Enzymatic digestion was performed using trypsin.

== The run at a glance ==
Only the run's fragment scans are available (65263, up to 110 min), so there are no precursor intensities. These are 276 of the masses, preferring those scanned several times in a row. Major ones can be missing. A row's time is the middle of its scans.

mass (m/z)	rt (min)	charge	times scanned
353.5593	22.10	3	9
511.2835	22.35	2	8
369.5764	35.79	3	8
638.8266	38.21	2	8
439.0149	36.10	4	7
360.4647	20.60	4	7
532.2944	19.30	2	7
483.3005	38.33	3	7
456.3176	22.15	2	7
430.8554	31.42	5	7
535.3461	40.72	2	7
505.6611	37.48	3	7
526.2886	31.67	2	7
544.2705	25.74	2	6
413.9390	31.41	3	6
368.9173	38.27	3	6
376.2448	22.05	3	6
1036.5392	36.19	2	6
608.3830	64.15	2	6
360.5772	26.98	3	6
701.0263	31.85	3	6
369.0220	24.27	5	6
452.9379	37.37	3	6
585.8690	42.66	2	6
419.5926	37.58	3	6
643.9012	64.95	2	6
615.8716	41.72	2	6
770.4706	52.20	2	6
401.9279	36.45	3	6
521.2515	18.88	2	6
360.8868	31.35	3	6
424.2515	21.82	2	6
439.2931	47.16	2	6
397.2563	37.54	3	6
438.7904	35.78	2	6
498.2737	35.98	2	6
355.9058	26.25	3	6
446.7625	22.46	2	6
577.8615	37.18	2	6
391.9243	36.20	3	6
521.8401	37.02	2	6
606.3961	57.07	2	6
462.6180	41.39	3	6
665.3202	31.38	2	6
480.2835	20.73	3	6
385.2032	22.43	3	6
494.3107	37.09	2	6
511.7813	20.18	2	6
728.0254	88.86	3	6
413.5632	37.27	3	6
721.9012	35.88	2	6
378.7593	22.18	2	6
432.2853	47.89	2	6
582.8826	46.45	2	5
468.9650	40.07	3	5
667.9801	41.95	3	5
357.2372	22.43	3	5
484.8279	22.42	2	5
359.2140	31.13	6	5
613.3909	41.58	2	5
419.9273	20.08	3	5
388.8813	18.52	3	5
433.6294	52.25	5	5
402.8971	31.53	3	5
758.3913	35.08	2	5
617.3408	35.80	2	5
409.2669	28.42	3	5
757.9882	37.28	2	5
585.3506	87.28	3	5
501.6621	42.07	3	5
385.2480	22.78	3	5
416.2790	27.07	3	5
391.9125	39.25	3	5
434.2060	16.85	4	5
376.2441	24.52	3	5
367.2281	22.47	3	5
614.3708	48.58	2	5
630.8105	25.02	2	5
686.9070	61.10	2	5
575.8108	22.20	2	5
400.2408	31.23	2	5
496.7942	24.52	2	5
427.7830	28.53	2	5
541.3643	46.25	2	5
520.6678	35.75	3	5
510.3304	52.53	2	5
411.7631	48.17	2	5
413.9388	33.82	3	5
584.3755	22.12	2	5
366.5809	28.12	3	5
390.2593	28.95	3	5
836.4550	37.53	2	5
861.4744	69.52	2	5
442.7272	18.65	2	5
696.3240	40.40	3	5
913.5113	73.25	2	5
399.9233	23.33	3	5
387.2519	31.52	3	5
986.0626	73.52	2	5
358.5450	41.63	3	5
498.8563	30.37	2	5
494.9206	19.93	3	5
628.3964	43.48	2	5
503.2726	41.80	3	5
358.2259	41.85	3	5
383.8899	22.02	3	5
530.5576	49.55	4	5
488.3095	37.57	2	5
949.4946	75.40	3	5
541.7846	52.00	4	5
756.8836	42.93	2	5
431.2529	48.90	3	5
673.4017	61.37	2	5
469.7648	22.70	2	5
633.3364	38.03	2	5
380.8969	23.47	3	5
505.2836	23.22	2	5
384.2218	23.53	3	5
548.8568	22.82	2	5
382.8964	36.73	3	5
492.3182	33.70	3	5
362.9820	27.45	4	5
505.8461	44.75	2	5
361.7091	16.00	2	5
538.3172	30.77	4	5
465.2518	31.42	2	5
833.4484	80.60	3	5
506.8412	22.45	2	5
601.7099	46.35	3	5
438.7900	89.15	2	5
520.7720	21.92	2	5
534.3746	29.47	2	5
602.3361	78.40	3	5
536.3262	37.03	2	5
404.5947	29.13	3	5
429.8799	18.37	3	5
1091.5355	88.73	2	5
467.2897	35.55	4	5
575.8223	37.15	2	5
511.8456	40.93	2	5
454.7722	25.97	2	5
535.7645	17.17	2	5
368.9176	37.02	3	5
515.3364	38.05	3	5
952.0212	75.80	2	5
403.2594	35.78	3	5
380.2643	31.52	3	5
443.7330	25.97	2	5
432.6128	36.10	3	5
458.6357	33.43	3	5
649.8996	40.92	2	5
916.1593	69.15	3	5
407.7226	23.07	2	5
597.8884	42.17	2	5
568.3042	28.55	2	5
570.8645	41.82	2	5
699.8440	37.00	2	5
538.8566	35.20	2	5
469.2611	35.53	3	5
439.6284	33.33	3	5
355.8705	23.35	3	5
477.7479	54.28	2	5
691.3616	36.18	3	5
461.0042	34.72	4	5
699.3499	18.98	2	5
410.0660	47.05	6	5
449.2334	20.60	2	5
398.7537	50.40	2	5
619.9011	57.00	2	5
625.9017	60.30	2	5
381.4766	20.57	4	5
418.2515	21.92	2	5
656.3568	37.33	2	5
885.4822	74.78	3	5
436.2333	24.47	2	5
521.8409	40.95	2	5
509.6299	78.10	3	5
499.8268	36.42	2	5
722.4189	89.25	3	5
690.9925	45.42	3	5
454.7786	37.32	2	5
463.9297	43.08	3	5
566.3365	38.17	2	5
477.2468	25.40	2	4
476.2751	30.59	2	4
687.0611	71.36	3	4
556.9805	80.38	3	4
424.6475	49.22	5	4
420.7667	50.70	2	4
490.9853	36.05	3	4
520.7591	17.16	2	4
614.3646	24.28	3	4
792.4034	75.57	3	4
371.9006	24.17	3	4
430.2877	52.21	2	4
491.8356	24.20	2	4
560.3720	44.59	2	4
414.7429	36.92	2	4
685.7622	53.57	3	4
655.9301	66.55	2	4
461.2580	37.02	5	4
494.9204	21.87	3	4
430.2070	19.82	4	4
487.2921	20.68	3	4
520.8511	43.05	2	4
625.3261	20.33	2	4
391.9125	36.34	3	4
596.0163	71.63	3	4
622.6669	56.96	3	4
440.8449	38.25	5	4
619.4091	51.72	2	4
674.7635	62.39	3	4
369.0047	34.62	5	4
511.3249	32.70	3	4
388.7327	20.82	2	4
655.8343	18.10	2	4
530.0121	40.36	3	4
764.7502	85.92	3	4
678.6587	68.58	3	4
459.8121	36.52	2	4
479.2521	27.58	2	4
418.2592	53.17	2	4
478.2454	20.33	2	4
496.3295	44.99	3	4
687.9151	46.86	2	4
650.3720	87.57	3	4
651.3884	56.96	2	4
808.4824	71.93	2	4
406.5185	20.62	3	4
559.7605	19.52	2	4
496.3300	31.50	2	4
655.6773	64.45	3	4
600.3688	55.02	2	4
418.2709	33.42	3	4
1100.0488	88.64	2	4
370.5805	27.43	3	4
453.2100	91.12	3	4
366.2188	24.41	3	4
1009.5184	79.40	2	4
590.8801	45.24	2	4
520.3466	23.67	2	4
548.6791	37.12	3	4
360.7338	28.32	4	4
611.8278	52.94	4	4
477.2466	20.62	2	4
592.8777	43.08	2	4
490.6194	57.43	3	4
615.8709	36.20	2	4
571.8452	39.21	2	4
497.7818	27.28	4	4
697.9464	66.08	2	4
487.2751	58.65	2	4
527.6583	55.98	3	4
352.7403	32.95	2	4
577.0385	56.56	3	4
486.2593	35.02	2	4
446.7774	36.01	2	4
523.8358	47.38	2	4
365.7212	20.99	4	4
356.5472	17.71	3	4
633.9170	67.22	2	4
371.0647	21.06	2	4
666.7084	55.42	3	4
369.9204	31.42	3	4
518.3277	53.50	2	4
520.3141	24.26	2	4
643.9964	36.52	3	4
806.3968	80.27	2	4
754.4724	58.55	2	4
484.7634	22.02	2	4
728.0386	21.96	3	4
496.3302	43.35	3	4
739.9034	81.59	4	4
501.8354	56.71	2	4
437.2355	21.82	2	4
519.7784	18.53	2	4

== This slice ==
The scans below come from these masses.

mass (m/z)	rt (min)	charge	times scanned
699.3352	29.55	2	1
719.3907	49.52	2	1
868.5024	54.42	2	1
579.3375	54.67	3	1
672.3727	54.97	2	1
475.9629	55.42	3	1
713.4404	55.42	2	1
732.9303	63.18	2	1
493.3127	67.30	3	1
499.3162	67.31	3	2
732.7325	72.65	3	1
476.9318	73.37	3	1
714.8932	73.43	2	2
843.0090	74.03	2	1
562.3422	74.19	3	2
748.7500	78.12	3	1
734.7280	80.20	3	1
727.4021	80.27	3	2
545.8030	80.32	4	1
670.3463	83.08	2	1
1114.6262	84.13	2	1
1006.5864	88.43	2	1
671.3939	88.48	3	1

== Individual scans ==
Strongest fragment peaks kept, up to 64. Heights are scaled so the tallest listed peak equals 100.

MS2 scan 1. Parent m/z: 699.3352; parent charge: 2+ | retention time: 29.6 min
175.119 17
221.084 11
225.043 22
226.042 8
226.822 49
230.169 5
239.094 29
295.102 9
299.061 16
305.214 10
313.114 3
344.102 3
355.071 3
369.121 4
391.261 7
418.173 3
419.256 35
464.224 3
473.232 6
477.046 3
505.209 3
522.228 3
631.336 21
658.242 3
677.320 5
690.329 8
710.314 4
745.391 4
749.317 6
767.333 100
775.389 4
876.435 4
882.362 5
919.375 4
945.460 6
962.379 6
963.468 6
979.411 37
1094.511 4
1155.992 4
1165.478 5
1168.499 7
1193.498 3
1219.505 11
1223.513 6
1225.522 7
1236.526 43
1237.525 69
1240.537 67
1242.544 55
Best match: [+304.2071]-NPDGSTSMER
Est. probability: 0.99
Fragment ions:
| m/z | ion |
|---|---|
| 175.119 | y1 |
| 305.214 | cleaved tag |
| 391.261 | a1 |
| 418.173 | y3-NH3 |
| 419.256 | b1 |
| 505.209 | y4-NH3 |
| 522.228 | y4 |
| 631.336 | b3 |
| 690.329 | prec-H2O(2+) |
| 710.314 | y6 |
| 749.317 | y7-H2O |
| 767.333 | y7 |
| 775.389 | b5 |
| 876.435 | b6 |
| 882.362 | y8 |
| 945.460 | b7-H2O |
| 962.379 | y9-NH3 |
| 963.468 | b7 |
| 979.411 | y9 |
| 1094.511 | b8 |

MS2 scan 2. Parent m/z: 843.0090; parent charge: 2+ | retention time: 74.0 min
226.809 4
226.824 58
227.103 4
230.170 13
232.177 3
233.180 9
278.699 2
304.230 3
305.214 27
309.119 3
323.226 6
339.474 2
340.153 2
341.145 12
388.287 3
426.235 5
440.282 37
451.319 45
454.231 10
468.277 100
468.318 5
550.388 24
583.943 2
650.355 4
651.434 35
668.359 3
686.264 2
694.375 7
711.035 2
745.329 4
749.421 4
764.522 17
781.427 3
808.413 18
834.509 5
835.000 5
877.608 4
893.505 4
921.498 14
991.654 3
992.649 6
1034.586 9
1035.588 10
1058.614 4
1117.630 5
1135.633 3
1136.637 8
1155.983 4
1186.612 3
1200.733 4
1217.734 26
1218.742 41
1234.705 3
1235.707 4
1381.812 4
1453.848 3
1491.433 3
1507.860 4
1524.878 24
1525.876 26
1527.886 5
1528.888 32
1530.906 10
Best match: [+304.2071]-YPENILTVK[+304.2071]
Est. probability: 0.99
Fragment ions:
| m/z | ion |
|---|---|
| 227.103 | int(PE) |
| 305.214 | cleaved tag |
| 341.145 | int(PEN) |
| 440.282 | a1 |
| 451.319 | y1 |
| 454.231 | int(PENI) |
| 468.277 | b1 |
| 550.388 | y2 |
| 651.434 | y3 |
| 668.359 | int(PENILT) |
| 694.375 | b3 |
| 764.522 | y4 |
| 808.413 | b4 |
| 834.509 | prec-NH3(2+) |
| 877.608 | y5 |
| 893.505 | a5 |
| 921.498 | b5 |
| 991.654 | y6 |
| 1034.586 | b6 |
| 1035.588 | b6+i |
| 1117.630 | b7-H2O |
| 1135.633 | b7 |
| 1200.733 | y8-NH3 |
| 1217.734 | y8 |
| 1234.705 | b8 |
| 1235.707 | b8+i |

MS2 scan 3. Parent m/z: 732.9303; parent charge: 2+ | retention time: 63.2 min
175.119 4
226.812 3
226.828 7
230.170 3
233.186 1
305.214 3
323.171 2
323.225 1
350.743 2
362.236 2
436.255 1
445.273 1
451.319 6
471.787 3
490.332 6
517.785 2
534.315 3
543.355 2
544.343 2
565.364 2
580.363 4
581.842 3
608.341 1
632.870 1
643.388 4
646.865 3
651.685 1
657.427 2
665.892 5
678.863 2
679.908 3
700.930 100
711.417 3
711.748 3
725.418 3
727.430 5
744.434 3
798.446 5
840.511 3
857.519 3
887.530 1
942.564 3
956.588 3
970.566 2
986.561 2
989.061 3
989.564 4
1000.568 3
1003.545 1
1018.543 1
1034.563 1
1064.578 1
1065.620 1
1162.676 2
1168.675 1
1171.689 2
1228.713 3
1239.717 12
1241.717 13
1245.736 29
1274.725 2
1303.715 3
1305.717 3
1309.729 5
Best match: [+304.2071]-GM[+15.9949]VLTGGGALLR
Est. probability: 0.90
Fragment ions:
| m/z | ion |
|---|---|
| 175.119 | y1 |
| 305.214 | cleaved tag |
| 362.236 | b1 |
| 445.273 | b2-CH4SO |
| 544.343 | b3-CH4SO |
| 608.341 | b3 |
| 643.388 | y7 |
| 657.427 | b4-CH4SO |
| 700.930 | prec-CH4SO(2+) |
| 744.434 | y8 |
| 857.519 | y9 |
| 956.588 | y10 |
| 1000.568 | b9-CH4SO |
| 1064.578 | b9 |
Probably co-isolated: [+304.2071]-RVPETM[+15.9949]PPQLFEK[+304.2071], charge 3, m/z 732.75; its peaks: y1 451.319, y2 580.363, y3 727.430, y4 840.511, b5 887.530, b6 1034.563, y6 1065.620, y7 1162.676

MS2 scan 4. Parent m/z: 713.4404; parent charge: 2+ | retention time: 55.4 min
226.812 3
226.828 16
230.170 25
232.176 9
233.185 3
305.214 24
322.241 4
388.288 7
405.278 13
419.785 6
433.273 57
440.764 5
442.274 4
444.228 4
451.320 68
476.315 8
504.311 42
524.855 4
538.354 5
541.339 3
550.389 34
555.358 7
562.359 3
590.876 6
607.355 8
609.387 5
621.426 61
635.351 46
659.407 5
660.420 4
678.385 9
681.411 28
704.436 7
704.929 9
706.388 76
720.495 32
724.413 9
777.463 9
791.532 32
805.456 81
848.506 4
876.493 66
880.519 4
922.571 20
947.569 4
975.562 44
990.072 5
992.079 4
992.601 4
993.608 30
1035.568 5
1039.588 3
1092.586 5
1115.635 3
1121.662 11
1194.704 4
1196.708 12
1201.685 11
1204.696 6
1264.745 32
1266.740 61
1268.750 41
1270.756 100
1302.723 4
Best match: [+304.2071]-QAMAVAVK[+304.2071]
Est. probability: 0.99
Fragment ions:
| m/z | ion |
|---|---|
| 305.214 | cleaved tag |
| 405.278 | a1 |
| 433.273 | b1 |
| 451.320 | y1 |
| 476.315 | a2 |
| 504.311 | b2 |
| 550.389 | y2 |
| 607.355 | a3 |
| 621.426 | y3 |
| 635.351 | b3 |
| 704.436 | prec-H2O(2+) |
| 704.929 | prec-NH3(2+) |
| 706.388 | b4 |
| 720.495 | y4 |
| 777.463 | a5 |
| 791.532 | y5 |
| 805.456 | b5 |
| 876.493 | b6 |
| 922.571 | y6 |
| 947.569 | a7 |
| 975.562 | b7 |
| 993.608 | y7 |
Probably co-isolated: [+304.2071]-K[+304.2071]TPLGPDVDASK[+304.2071], charge 3, m/z 714.10; its peaks: y2 538.354, y3 609.387, y4 724.413, y7 1035.568, y8 1092.586, y10 1302.723

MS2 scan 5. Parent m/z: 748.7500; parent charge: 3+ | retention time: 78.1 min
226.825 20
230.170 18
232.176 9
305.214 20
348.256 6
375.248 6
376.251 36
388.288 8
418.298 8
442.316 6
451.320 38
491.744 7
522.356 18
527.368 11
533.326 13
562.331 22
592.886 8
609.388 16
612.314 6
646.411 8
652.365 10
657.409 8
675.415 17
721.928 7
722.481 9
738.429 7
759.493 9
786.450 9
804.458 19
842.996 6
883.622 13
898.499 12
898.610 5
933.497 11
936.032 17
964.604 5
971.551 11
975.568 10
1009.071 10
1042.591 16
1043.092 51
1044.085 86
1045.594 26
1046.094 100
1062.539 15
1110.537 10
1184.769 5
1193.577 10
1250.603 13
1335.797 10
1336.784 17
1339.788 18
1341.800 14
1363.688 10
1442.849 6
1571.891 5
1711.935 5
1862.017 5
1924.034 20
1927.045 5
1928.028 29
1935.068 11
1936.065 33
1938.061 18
Best match: [+304.2071]-M[+15.9949]SLTNDQIVEALSAK[+304.2071]
Est. probability: 0.90
Fragment ions:
| m/z | ion |
|---|---|
| 305.214 | cleaved tag |
| 451.320 | y1 |
| 522.356 | y2 |
| 609.388 | y3 |
| 652.365 | b3 |
| 1110.537 | b7 |
Probably co-isolated: [+304.2071]-AWLEEEMGIK[+304.2071]K[+304.2071], charge 3, m/z 749.44; its peaks: b2 562.331, b3 675.415, b4 804.458, y2 883.622, b5 933.497, b6 1062.539, y5 1184.769, b7 1193.577, b8 1250.603, b9 1363.688, y7 1442.849, y8 1571.891

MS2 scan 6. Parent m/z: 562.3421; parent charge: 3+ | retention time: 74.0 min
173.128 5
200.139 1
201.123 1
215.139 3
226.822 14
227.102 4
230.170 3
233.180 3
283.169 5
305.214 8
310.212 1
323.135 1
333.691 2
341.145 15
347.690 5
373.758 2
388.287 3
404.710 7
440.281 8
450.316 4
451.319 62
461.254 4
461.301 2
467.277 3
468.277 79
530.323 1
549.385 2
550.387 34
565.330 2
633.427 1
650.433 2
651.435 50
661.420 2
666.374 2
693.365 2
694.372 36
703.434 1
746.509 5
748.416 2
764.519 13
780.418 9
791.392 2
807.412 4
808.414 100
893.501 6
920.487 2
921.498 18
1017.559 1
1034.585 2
The same neutral mass as scan 2, in a different charge state and at about the same time. Shared peaks include scan 2's b3, b4, b5, b6, y1, y2, y3 and y4.
Best match: [+304.2071]-YPENILTVK[+304.2071]
Est. probability: 0.99
Fragment ions:
| m/z | ion |
|---|---|
| 173.128 | int(TV-CO) |
| 201.123 | int(TV) |
| 215.139 | int(LT) |
| 227.102 | int(PE) |
| 305.214 | cleaved tag |
| 323.135 | int(PEN-H2O) |
| 341.145 | int(PEN) |
| 373.758 | y4-H2O(2+) |
| 440.281 | a1 |
| 451.319 | y1 |
| 468.277 | b1 |
| 550.387 | y2 |
| 565.330 | b2 |
| 633.427 | y3-H2O |
| 651.435 | y3 |
| 666.374 | a3 |
| 694.372 | b3 |
| 746.509 | y4-H2O |
| 764.519 | y4 |
| 780.418 | a4 |
| 791.392 | b4-NH3 |
| 808.414 | b4 |
| 893.501 | a5 |
| 921.498 | b5 |
| 1017.559 | b6-NH3 |
| 1034.585 | b6 |

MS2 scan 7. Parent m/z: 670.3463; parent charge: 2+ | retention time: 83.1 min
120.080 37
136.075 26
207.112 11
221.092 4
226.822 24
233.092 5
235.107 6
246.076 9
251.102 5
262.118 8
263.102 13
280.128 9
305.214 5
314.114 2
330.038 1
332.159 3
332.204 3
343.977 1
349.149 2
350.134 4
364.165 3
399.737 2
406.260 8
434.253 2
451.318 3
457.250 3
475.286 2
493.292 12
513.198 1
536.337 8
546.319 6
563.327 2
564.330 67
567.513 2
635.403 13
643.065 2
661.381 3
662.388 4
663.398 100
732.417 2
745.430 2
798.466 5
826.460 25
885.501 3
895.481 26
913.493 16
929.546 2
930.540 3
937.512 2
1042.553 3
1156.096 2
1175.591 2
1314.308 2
Best match: [+304.2071]-TSAVYSFNF
Est. probability: 0.99
Fragment ions:
| m/z | ion |
|---|---|
| 120.080 | Imm-F |
| 136.075 | Imm-Y |
| 207.112 | int(SF-CO) |
| 233.092 | int(YS-H2O) |
| 235.107 | int(SF) |
| 251.102 | int(YS) |
| 262.118 | y2-H2O |
| 263.102 | y2-NH3 |
| 280.128 | y2 |
| 305.214 | cleaved tag |
| 349.149 | int(SFN) |
| 406.260 | b1 |
| 475.286 | b2-H2O |
| 493.292 | b2 |
| 536.337 | a3 |
| 546.319 | b3-H2O |
| 564.330 | b3 |
| 635.403 | a4 |
| 663.398 | b4 |
| 798.466 | a5 |
| 826.460 | b5 |
| 885.501 | a6 |
| 895.481 | b6-H2O |
| 913.493 | b6 |
| 1042.553 | b7-H2O |

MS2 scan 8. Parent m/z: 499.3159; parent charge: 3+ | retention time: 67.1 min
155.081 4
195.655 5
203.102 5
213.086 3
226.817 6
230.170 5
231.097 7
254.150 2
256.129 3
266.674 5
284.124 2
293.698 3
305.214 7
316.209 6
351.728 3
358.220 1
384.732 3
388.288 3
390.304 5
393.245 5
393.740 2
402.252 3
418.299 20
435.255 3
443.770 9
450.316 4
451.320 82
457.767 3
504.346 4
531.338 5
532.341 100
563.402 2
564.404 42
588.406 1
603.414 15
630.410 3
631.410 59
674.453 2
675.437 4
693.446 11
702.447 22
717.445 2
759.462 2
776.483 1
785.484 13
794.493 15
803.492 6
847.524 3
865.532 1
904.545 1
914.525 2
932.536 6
Best match: [+304.2071]-INVATELK[+304.2071]
Est. probability: 0.99
Fragment ions:
| m/z | ion |
|---|---|
| 203.102 | int(TE-CO) |
| 213.086 | int(TE-H2O) |
| 231.097 | int(TE) |
| 305.214 | cleaved tag |
| 390.304 | a1 |
| 418.299 | b1 |
| 451.320 | y1 |
| 504.346 | a2 |
| 532.341 | b2 |
| 564.404 | y2 |
| 603.414 | a3 |
| 631.410 | b3 |
| 674.453 | a4 |
| 675.437 | y3-H2O |
| 693.446 | y3 |
| 702.447 | b4 |
| 776.483 | y4-H2O |
| 785.484 | b5-H2O |
| 794.493 | y4 |
| 803.492 | b5 |
| 847.524 | y5-H2O |
| 865.532 | y5 |
| 904.545 | a6 |
| 914.525 | b6-H2O |
| 932.536 | b6 |

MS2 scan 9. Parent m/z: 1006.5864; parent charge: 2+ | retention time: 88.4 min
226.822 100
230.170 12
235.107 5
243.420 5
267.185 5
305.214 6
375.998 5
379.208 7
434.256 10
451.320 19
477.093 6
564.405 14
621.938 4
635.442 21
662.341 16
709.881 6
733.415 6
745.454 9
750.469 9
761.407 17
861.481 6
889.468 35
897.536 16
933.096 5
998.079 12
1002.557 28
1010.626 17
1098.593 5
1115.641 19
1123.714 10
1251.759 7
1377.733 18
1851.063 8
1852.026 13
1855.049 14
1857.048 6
Best match: [+304.2071]-ENNVQIIFDALK[+304.2071]
Est. probability: 0.99
Fragment ions:
| m/z | ion |
|---|---|
| 305.214 | cleaved tag |
| 434.256 | b1 |
| 451.320 | y1 |
| 564.405 | y2 |
| 635.442 | y3 |
| 662.341 | b3 |
| 733.415 | a4 |
| 750.469 | y4 |
| 761.407 | b4 |
| 889.468 | b5 |
| 897.536 | y5 |
| 998.079 | prec-NH3(2+) |
| 1002.557 | b6 |
| 1010.626 | y6 |
| 1115.641 | b7 |
| 1123.714 | y7 |
| 1251.759 | y8 |
| 1377.733 | b9 |

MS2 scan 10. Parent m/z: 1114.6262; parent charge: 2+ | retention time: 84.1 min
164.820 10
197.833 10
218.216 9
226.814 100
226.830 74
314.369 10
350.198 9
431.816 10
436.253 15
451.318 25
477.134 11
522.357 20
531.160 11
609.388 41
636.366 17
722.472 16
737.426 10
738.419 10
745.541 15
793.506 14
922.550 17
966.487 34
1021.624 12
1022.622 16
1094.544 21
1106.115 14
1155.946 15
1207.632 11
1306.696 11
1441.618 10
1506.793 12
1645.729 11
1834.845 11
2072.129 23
Compared with scan 5, this peptide measures about 15.99 Da lighter. The peaks in common include scan 5's y1, y2 and y3. Moved by the same mass: that scan's b3 to 636.366, b7 to 1094.544.
Best match: [+304.2071]-MSLTNDQIVEALSAK[+304.2071]
Est. probability: 0.99
Fragment ions:
| m/z | ion |
|---|---|
| 436.253 | b1 |
| 451.318 | y1 |
| 522.357 | y2 |
| 609.388 | y3 |
| 636.366 | b3 |
| 722.472 | y4 |
| 737.426 | b4 |
| 793.506 | y5 |
| 922.550 | y6 |
| 966.487 | b6 |
| 1021.624 | y7 |
| 1094.544 | b7 |
| 1106.115 | prec-NH3(2+) |
| 1207.632 | b8 |
| 1306.696 | b9 |
| 1506.793 | b11 |

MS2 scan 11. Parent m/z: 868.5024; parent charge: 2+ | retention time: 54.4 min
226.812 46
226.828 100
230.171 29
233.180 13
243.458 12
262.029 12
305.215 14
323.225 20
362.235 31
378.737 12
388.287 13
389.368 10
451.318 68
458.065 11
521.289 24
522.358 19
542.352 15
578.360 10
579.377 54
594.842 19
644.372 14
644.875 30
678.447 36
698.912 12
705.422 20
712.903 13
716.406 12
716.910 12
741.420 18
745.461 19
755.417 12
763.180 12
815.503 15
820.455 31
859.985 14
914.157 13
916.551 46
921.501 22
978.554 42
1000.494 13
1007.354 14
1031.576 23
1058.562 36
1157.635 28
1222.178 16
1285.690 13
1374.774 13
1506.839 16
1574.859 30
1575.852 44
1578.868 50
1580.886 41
Best match: [+304.2071]-GPFVDTHVQK[+304.2071]
Est. probability: 0.99
Fragment ions:
| m/z | ion |
|---|---|
| 305.215 | cleaved tag |
| 362.235 | b1 |
| 451.318 | y1 |
| 578.360 | a3 |
| 579.377 | y2 |
| 678.447 | y3 |
| 705.422 | b4 |
| 815.503 | y4 |
| 820.455 | b5 |
| 859.985 | prec-NH3(2+) |
| 916.551 | y5 |
| 921.501 | b6 |
| 1031.576 | y6 |
| 1058.562 | b7 |
| 1157.635 | b8 |
| 1285.690 | b9 |
| 1374.774 | y9 |

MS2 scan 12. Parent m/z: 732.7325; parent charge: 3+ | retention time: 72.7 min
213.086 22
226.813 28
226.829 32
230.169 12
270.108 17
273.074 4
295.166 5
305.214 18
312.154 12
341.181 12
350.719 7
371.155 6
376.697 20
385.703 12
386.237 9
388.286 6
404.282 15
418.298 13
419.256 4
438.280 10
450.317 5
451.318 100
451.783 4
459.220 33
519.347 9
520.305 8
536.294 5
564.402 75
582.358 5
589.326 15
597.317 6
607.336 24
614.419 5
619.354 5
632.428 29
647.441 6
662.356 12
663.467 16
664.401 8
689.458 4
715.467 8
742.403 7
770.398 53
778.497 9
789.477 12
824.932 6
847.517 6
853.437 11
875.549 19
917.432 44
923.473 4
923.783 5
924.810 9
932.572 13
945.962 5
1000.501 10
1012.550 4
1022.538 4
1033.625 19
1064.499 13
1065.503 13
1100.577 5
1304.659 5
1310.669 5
Best match: [+304.2071]-NTSYM[+15.9949]FVTGPDVIK[+304.2071]
Est. probability: 0.99
Fragment ions:
| m/z | ion |
|---|---|
| 213.086 | int(PD) |
| 270.108 | int(GPD) |
| 305.214 | cleaved tag |
| 312.154 | int(PDV) |
| 371.155 | int(TGPD) |
| 419.256 | b1 |
| 438.280 | y5(2+) |
| 451.318 | y1 |
| 520.305 | b2 |
| 564.402 | y2 |
| 589.326 | b3-H2O |
| 607.336 | b3 |
| 663.467 | y3 |
| 742.403 | a4 |
| 770.398 | b4 |
| 778.497 | y4 |
| 853.437 | b5-CH4SO |
| 875.549 | y5 |
| 917.432 | b5 |
| 932.572 | y6 |
| 1000.501 | b6-CH4SO |
| 1033.625 | y7 |
| 1064.499 | b6 |
| 1065.503 | b6+i |

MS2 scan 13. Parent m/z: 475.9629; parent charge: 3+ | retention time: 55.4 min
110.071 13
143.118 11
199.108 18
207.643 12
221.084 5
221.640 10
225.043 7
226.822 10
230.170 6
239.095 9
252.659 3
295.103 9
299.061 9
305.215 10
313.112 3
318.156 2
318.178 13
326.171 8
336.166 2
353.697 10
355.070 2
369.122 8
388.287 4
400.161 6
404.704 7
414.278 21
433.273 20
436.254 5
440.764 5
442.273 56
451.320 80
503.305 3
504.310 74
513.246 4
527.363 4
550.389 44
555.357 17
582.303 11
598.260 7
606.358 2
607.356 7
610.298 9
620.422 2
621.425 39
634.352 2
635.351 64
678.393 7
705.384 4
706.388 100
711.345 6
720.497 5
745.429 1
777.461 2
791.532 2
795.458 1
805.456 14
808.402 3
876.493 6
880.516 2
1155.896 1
Same neutral mass as scan 4, in a different charge state and at about the same time. Recurring here: that scan's b4, b5, b6, y1, y2, y3, y4 and y5.
Best match: [+304.2071]-QAMAVAVK[+304.2071]
Est. probability: 0.99
Fragment ions:
| m/z | ion |
|---|---|
| 305.215 | cleaved tag |
| 433.273 | b1 |
| 451.320 | y1 |
| 504.310 | b2 |
| 550.389 | y2 |
| 607.356 | a3 |
| 621.425 | y3 |
| 635.351 | b3 |
| 678.393 | a4 |
| 706.388 | b4 |
| 720.497 | y4 |
| 777.461 | a5 |
| 791.532 | y5 |
| 805.456 | b5 |
| 876.493 | b6 |

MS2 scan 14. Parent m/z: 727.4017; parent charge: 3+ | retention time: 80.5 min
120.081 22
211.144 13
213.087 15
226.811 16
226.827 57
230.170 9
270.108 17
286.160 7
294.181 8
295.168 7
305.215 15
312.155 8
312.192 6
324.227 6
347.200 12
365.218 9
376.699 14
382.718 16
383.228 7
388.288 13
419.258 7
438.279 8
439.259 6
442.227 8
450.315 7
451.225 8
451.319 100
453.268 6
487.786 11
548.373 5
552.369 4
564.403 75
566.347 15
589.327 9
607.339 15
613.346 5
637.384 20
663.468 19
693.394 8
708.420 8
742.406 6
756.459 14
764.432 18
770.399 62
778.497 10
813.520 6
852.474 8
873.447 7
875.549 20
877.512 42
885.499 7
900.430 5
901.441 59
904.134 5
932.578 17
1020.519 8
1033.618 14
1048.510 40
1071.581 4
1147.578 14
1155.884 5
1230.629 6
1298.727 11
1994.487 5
Compared with scan 12, this peptide measures about 15.99 Da lighter. Recurring here: that scan's y1, y2, y3, y4, y5, y5(2+), y6 and y7. Shifted by that mass: that scan's b5 to 901.441, b6 to 1048.510.
Best match: [+304.2071]-NTSYMFVTGPDVIK[+304.2071]
Est. probability: 0.99
Fragment ions:
| m/z | ion |
|---|---|
| 120.081 | Imm-F |
| 213.087 | int(PD) |
| 270.108 | int(GPD) |
| 305.215 | cleaved tag |
| 312.155 | int(PDV) |
| 419.258 | b1 |
| 438.279 | y5(2+) |
| 451.319 | y1 |
| 564.403 | y2 |
| 589.327 | b3-H2O |
| 607.339 | b3 |
| 663.468 | y3 |
| 742.406 | a4 |
| 770.399 | b4 |
| 778.497 | y4 |
| 873.447 | a5 |
| 875.549 | y5 |
| 901.441 | b5 |
| 932.578 | y6 |
| 1020.519 | a6 |
| 1033.618 | y7 |
| 1048.510 | b6 |
| 1147.578 | b7 |

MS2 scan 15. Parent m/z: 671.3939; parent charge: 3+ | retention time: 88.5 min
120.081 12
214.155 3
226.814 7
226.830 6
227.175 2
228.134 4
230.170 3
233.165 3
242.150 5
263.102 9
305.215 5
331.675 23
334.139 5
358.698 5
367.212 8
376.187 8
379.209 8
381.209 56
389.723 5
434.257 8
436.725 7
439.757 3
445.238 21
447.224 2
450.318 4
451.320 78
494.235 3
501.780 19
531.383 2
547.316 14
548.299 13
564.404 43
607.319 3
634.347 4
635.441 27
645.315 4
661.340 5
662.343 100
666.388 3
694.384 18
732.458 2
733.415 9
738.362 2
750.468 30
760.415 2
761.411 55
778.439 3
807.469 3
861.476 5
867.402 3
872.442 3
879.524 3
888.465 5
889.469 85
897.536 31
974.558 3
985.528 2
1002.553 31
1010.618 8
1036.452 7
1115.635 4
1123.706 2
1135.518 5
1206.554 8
The same neutral mass as scan 9, at another charge and at about the same time. The peaks in common include scan 9's b7, y1, y2, y3, y4, y5, y6 and y7.
Best match: [+304.2071]-ENNVQIIFDALK[+304.2071]
Est. probability: 0.99
Fragment ions:
| m/z | ion |
|---|---|
| 120.081 | Imm-F |
| 214.155 | int(QI-CO) |
| 227.175 | int(II) |
| 228.134 | int(VQ) |
| 242.150 | int(QI) |
| 263.102 | int(FD) |
| 305.215 | cleaved tag |
| 334.139 | int(FDA) |
| 376.187 | int(IFD) |
| 434.257 | b1 |
| 447.224 | int(IFDA) |
| 451.320 | y1 |
| 548.299 | b2 |
| 564.404 | y2 |
| 634.347 | a3 |
| 635.441 | y3 |
| 645.315 | b3-NH3 |
| 662.343 | b3 |
| 732.458 | y4-H2O |
| 733.415 | a4 |
| 750.468 | y4 |
| 761.411 | b4 |
| 861.476 | a5 |
| 872.442 | b5-NH3 |
| 879.524 | y5-H2O |
| 889.469 | b5 |
| 897.536 | y5 |
| 974.558 | a6 |
| 985.528 | b6-NH3 |
| 1002.553 | b6 |
| 1010.618 | y6 |
| 1115.635 | b7 |
| 1123.706 | y7 |

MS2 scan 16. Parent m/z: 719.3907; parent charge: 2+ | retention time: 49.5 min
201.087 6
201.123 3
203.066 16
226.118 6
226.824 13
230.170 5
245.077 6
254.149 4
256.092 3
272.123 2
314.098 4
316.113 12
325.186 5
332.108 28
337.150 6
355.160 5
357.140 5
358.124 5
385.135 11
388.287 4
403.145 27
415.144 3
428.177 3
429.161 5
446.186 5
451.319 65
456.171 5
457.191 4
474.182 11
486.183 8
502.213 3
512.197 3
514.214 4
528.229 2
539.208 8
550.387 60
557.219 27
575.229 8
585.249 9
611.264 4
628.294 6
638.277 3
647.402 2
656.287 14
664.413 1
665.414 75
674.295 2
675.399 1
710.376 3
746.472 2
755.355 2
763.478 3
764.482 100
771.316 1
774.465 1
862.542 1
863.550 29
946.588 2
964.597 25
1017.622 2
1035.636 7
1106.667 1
Best match: SDEAATVVDVK[+304.2071]
Est. probability: 0.99
Fragment ions:
| m/z | ion |
|---|---|
| 201.087 | int(EA) |
| 201.123 | int(TV) |
| 203.066 | b2 |
| 245.077 | int(DE) |
| 272.123 | int(EAA) |
| 314.098 | b3-H2O |
| 316.113 | int(DEA) |
| 332.108 | b3 |
| 385.135 | b4-H2O |
| 403.145 | b4 |
| 446.186 | a5 |
| 451.319 | y1 |
| 456.171 | b5-H2O |
| 474.182 | b5 |
| 550.387 | y2 |
| 557.219 | b6-H2O |
| 575.229 | b6 |
| 647.402 | y3-H2O |
| 656.287 | b7-H2O |
| 665.414 | y3 |
| 674.295 | b7 |
| 746.472 | y4-H2O |
| 755.355 | b8-H2O |
| 764.482 | y4 |
| 863.550 | y5 |
| 946.588 | y6-H2O |
| 964.597 | y6 |
| 1017.622 | y7-H2O |
| 1035.636 | y7 |
| 1106.667 | y8 |

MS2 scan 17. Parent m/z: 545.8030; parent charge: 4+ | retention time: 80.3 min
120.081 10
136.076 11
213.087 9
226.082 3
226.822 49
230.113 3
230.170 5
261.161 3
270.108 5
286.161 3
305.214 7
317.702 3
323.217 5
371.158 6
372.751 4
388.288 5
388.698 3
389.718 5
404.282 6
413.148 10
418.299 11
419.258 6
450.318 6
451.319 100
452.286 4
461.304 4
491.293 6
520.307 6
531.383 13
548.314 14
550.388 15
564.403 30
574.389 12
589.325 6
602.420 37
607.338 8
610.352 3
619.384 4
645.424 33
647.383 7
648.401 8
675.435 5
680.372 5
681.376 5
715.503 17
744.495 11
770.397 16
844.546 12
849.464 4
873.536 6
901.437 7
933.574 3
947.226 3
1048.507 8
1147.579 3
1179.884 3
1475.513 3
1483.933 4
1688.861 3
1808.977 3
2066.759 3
The same neutral mass as scan 14, in a different charge state and at about the same time. Shared peaks include scan 14's b1, b3, b4, b5, b6, b7, y1 and y2.
Best match: [+304.2071]-NTSYMFVTGPDVIK[+304.2071]
Est. probability: 0.99
Fragment ions:
| m/z | ion |
|---|---|
| 120.081 | Imm-F |
| 136.076 | Imm-Y |
| 270.108 | int(GPD) |
| 305.214 | cleaved tag |
| 371.158 | int(TGPD) |
| 419.258 | b1 |
| 451.319 | y1 |
| 520.307 | b2 |
| 564.403 | y2 |
| 589.325 | b3-H2O |
| 607.338 | b3 |
| 770.397 | b4 |
| 901.437 | b5 |
| 1048.507 | b6 |
| 1147.579 | b7 |

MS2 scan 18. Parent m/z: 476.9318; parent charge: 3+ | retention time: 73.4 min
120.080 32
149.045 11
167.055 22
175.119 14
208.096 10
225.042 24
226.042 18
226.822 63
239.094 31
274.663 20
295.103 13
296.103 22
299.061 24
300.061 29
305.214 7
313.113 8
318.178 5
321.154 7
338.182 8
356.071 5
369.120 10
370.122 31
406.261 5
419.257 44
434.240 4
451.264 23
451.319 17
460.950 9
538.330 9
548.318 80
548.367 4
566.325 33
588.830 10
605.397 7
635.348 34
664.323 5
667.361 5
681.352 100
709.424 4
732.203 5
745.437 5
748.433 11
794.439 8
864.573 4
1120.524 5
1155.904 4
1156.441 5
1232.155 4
Best match: [+304.2071]-NFDLSPLYR
Est. probability: 0.99
Fragment ions:
| m/z | ion |
|---|---|
| 120.080 | Imm-F |
| 175.119 | y1 |
| 274.663 | y4(2+) |
| 305.214 | cleaved tag |
| 318.178 | y5(2+) |
| 321.154 | y2-NH3 |
| 338.182 | y2 |
| 419.257 | b1 |
| 434.240 | y3-NH3 |
| 451.264 | y3 |
| 538.330 | a2 |
| 548.318 | y4 |
| 566.325 | b2 |
| 635.348 | y5 |
| 664.323 | b3-NH3 |
| 681.352 | b3 |
| 748.433 | y6 |
| 794.439 | b4 |

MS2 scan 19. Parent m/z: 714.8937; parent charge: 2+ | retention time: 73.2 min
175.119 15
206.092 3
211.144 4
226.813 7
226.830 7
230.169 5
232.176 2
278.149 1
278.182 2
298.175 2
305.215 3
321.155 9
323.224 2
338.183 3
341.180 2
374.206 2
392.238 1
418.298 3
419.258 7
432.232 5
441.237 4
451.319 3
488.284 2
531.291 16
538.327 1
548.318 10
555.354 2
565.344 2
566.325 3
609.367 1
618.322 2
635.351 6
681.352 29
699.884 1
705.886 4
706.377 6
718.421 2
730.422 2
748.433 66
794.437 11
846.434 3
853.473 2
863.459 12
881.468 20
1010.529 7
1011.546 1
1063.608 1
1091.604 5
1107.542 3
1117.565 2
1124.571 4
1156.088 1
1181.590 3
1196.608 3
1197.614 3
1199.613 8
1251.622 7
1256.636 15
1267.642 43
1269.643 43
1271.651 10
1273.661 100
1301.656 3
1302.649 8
The same neutral mass as scan 18, in a different charge state and at about the same time. Shared peaks include scan 18's b2, b3, b4, y1, y2, y4, y5 and y6.
Best match: [+304.2071]-NFDLSPLYR
Est. probability: 0.99
Fragment ions:
| m/z | ion |
|---|---|
| 175.119 | y1 |
| 211.144 | int(PL) |
| 298.175 | int(LSP) |
| 305.215 | cleaved tag |
| 321.155 | y2-NH3 |
| 338.183 | y2 |
| 374.206 | int(PLY) |
| 419.258 | b1 |
| 432.232 | y7(2+) |
| 531.291 | y4-NH3 |
| 538.327 | a2 |
| 548.318 | y4 |
| 566.325 | b2 |
| 618.322 | y5-NH3 |
| 635.351 | y5 |
| 681.352 | b3 |
| 705.886 | prec-H2O(2+) |
| 706.377 | prec-NH3(2+) |
| 730.422 | y6-H2O |
| 748.433 | y6 |
| 794.437 | b4 |
| 846.434 | y7-NH3 |
| 853.473 | a5 |
| 863.459 | y7 |
| 881.468 | b5 |
| 1010.529 | y8 |
| 1063.608 | a7 |
| 1091.604 | b7 |

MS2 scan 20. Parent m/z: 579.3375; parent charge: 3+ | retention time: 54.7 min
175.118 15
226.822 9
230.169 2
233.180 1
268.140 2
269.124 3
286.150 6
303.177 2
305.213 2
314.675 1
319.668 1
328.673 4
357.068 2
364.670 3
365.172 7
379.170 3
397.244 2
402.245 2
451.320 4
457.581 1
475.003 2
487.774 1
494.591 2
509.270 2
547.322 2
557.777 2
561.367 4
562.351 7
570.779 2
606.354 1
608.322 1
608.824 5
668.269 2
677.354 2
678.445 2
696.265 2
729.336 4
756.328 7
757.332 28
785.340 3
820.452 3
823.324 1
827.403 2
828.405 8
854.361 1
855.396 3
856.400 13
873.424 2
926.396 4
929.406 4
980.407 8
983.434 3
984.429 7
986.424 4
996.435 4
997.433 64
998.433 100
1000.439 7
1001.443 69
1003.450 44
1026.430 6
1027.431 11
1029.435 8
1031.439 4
Same neutral mass as scan 11, in a different charge state and at about the same time. Shared peaks include scan 11's b5, y1 and y3.
Best match: [+304.2071]-GPFVDTHVQK[+304.2071]
Est. probability: 0.90
Fragment ions:
| m/z | ion |
|---|---|
| 305.213 | cleaved tag |
| 451.320 | y1 |
| 561.367 | y2-H2O |
| 562.351 | y2-NH3 |
| 606.354 | b3 |
| 678.445 | y3 |
| 820.452 | b5 |

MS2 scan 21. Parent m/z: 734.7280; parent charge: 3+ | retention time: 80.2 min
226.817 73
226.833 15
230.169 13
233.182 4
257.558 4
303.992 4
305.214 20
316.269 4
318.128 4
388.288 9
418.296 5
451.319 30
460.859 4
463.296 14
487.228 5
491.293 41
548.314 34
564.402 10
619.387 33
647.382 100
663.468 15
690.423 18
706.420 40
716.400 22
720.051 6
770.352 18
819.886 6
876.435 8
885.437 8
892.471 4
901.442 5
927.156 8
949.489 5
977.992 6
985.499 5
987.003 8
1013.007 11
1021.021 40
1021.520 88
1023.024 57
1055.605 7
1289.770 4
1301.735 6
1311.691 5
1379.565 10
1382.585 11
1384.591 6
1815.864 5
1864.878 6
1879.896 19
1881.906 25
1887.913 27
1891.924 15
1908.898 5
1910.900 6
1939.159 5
Best match: [+304.2071]-NTSYMFVTGPDVIK[+304.2071] and a sodium ion in place of a proton (+21.982 Da), position not fixed by the fragments
Est. probability: 0.40
Fragment ions:
| m/z | ion |
|---|---|
| 305.214 | cleaved tag |
| 451.319 | y1 |
| 564.402 | y2 |
| 663.468 | y3 |
| 892.471 | y13(2+) |
| 901.442 | b5 |
| 1055.605 | y7 |
| 1301.735 | y9 |

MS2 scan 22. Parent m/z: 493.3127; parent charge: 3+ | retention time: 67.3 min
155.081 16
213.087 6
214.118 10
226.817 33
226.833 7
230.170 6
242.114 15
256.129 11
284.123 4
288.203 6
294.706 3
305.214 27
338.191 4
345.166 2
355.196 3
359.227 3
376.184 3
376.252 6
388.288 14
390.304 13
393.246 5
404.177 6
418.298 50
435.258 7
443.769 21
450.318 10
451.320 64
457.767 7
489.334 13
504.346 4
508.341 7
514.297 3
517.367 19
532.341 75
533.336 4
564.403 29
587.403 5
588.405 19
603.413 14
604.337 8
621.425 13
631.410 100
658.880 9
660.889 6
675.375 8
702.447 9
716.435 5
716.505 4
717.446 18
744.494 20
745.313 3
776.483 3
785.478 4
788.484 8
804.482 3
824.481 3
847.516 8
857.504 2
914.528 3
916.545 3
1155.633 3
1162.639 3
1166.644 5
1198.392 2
Compared with scan 8, the neutral mass is about 18.01 Da lighter. Shared peaks include scan 8's b1, b2, b3, b4, y1 and y2. Moved by the same mass: scan 8's b5 to 785.478, b6 to 914.528, y4 to 776.483, y5 to 847.516.
Best match: [+304.2071]-INVAT[-18.0106]ELK[+304.2071]
Est. probability: 0.85
Fragment ions:
| m/z | ion |
|---|---|
| 155.081 | int(AT[-18.0106]) |
| 213.087 | int(T[-18.0106]E) |
| 214.118 | int(NV) |
| 284.123 | int(AT[-18.0106]E) |
| 305.214 | cleaved tag |
| 390.304 | a1 |
| 418.298 | b1 |
| 451.320 | y1 |
| 504.346 | a2 |
| 532.341 | b2 |
| 564.403 | y2 |
| 603.413 | a3 |
| 631.410 | b3 |
| 702.447 | b4 |
| 776.483 | y4 |
| 785.478 | b5 |
| 847.516 | y5 |
| 914.528 | b6 |

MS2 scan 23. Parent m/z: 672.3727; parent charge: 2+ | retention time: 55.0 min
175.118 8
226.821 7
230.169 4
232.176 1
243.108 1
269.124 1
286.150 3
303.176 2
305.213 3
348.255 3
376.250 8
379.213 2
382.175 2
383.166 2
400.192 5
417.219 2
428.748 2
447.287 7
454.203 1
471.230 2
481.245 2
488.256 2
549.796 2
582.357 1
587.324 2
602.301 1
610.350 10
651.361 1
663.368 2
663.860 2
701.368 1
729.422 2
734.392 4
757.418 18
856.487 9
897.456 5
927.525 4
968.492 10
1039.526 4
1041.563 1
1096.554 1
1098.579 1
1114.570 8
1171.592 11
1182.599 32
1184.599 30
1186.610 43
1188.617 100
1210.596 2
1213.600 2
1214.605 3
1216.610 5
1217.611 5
Best match: [+304.2071]-AAYFVANGAR
Est. probability: 0.99
Fragment ions:
| m/z | ion |
|---|---|
| 175.118 | y1 |
| 243.108 | int(ANG) |
| 286.150 | y3-NH3 |
| 303.176 | y3 |
| 305.213 | cleaved tag |
| 348.255 | a1 |
| 376.250 | b1 |
| 382.175 | int(AYF) |
| 400.192 | y4-NH3 |
| 417.219 | y4 |
| 447.287 | b2 |
| 471.230 | y5-NH3 |
| 481.245 | int(AYFV) |
| 488.256 | y5 |
| 582.357 | a3 |
| 587.324 | y6 |
| 610.350 | b3 |
| 663.368 | prec-H2O(2+) |
| 663.860 | prec-NH3(2+) |
| 729.422 | a4 |
| 734.392 | y7 |
| 757.418 | b4 |
| 856.487 | b5 |
| 897.456 | y8 |
| 927.525 | b6 |
| 968.492 | y9 |
| 1041.563 | b7 |
| 1098.579 | b8 |

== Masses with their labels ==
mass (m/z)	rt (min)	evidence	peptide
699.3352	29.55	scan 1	[+304.2071]-NPDGSTSMER
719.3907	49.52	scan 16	SDEAATVVDVK[+304.2071]
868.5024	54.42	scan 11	[+304.2071]-GPFVDTHVQK[+304.2071]
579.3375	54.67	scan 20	[+304.2071]-GPFVDTHVQK[+304.2071]
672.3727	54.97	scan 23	[+304.2071]-AAYFVANGAR
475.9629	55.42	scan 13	[+304.2071]-QAMAVAVK[+304.2071]
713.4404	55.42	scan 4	[+304.2071]-QAMAVAVK[+304.2071]
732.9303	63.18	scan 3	[+304.2071]-GM[+15.9949]VLTGGGALLR
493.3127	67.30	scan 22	[+304.2071]-INVAT[-18.0106]ELK[+304.2071]
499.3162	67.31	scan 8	[+304.2071]-INVATELK[+304.2071]
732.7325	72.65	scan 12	[+304.2071]-NTSYM[+15.9949]FVTGPDVIK[+304.2071]
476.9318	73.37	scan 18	[+304.2071]-NFDLSPLYR
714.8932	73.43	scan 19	[+304.2071]-NFDLSPLYR
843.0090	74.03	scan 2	[+304.2071]-YPENILTVK[+304.2071]
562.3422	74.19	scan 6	[+304.2071]-YPENILTVK[+304.2071]
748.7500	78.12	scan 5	[+304.2071]-M[+15.9949]SLTNDQIVEALSAK[+304.2071]
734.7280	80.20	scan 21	[+304.2071]-NTSYMFVTGPDVIK[+304.2071] with a sodium ion in place of a proton (+21.982 Da); the site is not settled (only a guess)
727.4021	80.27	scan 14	[+304.2071]-NTSYMFVTGPDVIK[+304.2071]
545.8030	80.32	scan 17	[+304.2071]-NTSYMFVTGPDVIK[+304.2071]
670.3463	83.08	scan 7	[+304.2071]-TSAVYSFNF
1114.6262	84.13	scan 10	[+304.2071]-MSLTNDQIVEALSAK[+304.2071]
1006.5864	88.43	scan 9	[+304.2071]-ENNVQIIFDALK[+304.2071]
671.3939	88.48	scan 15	[+304.2071]-ENNVQIIFDALK[+304.2071]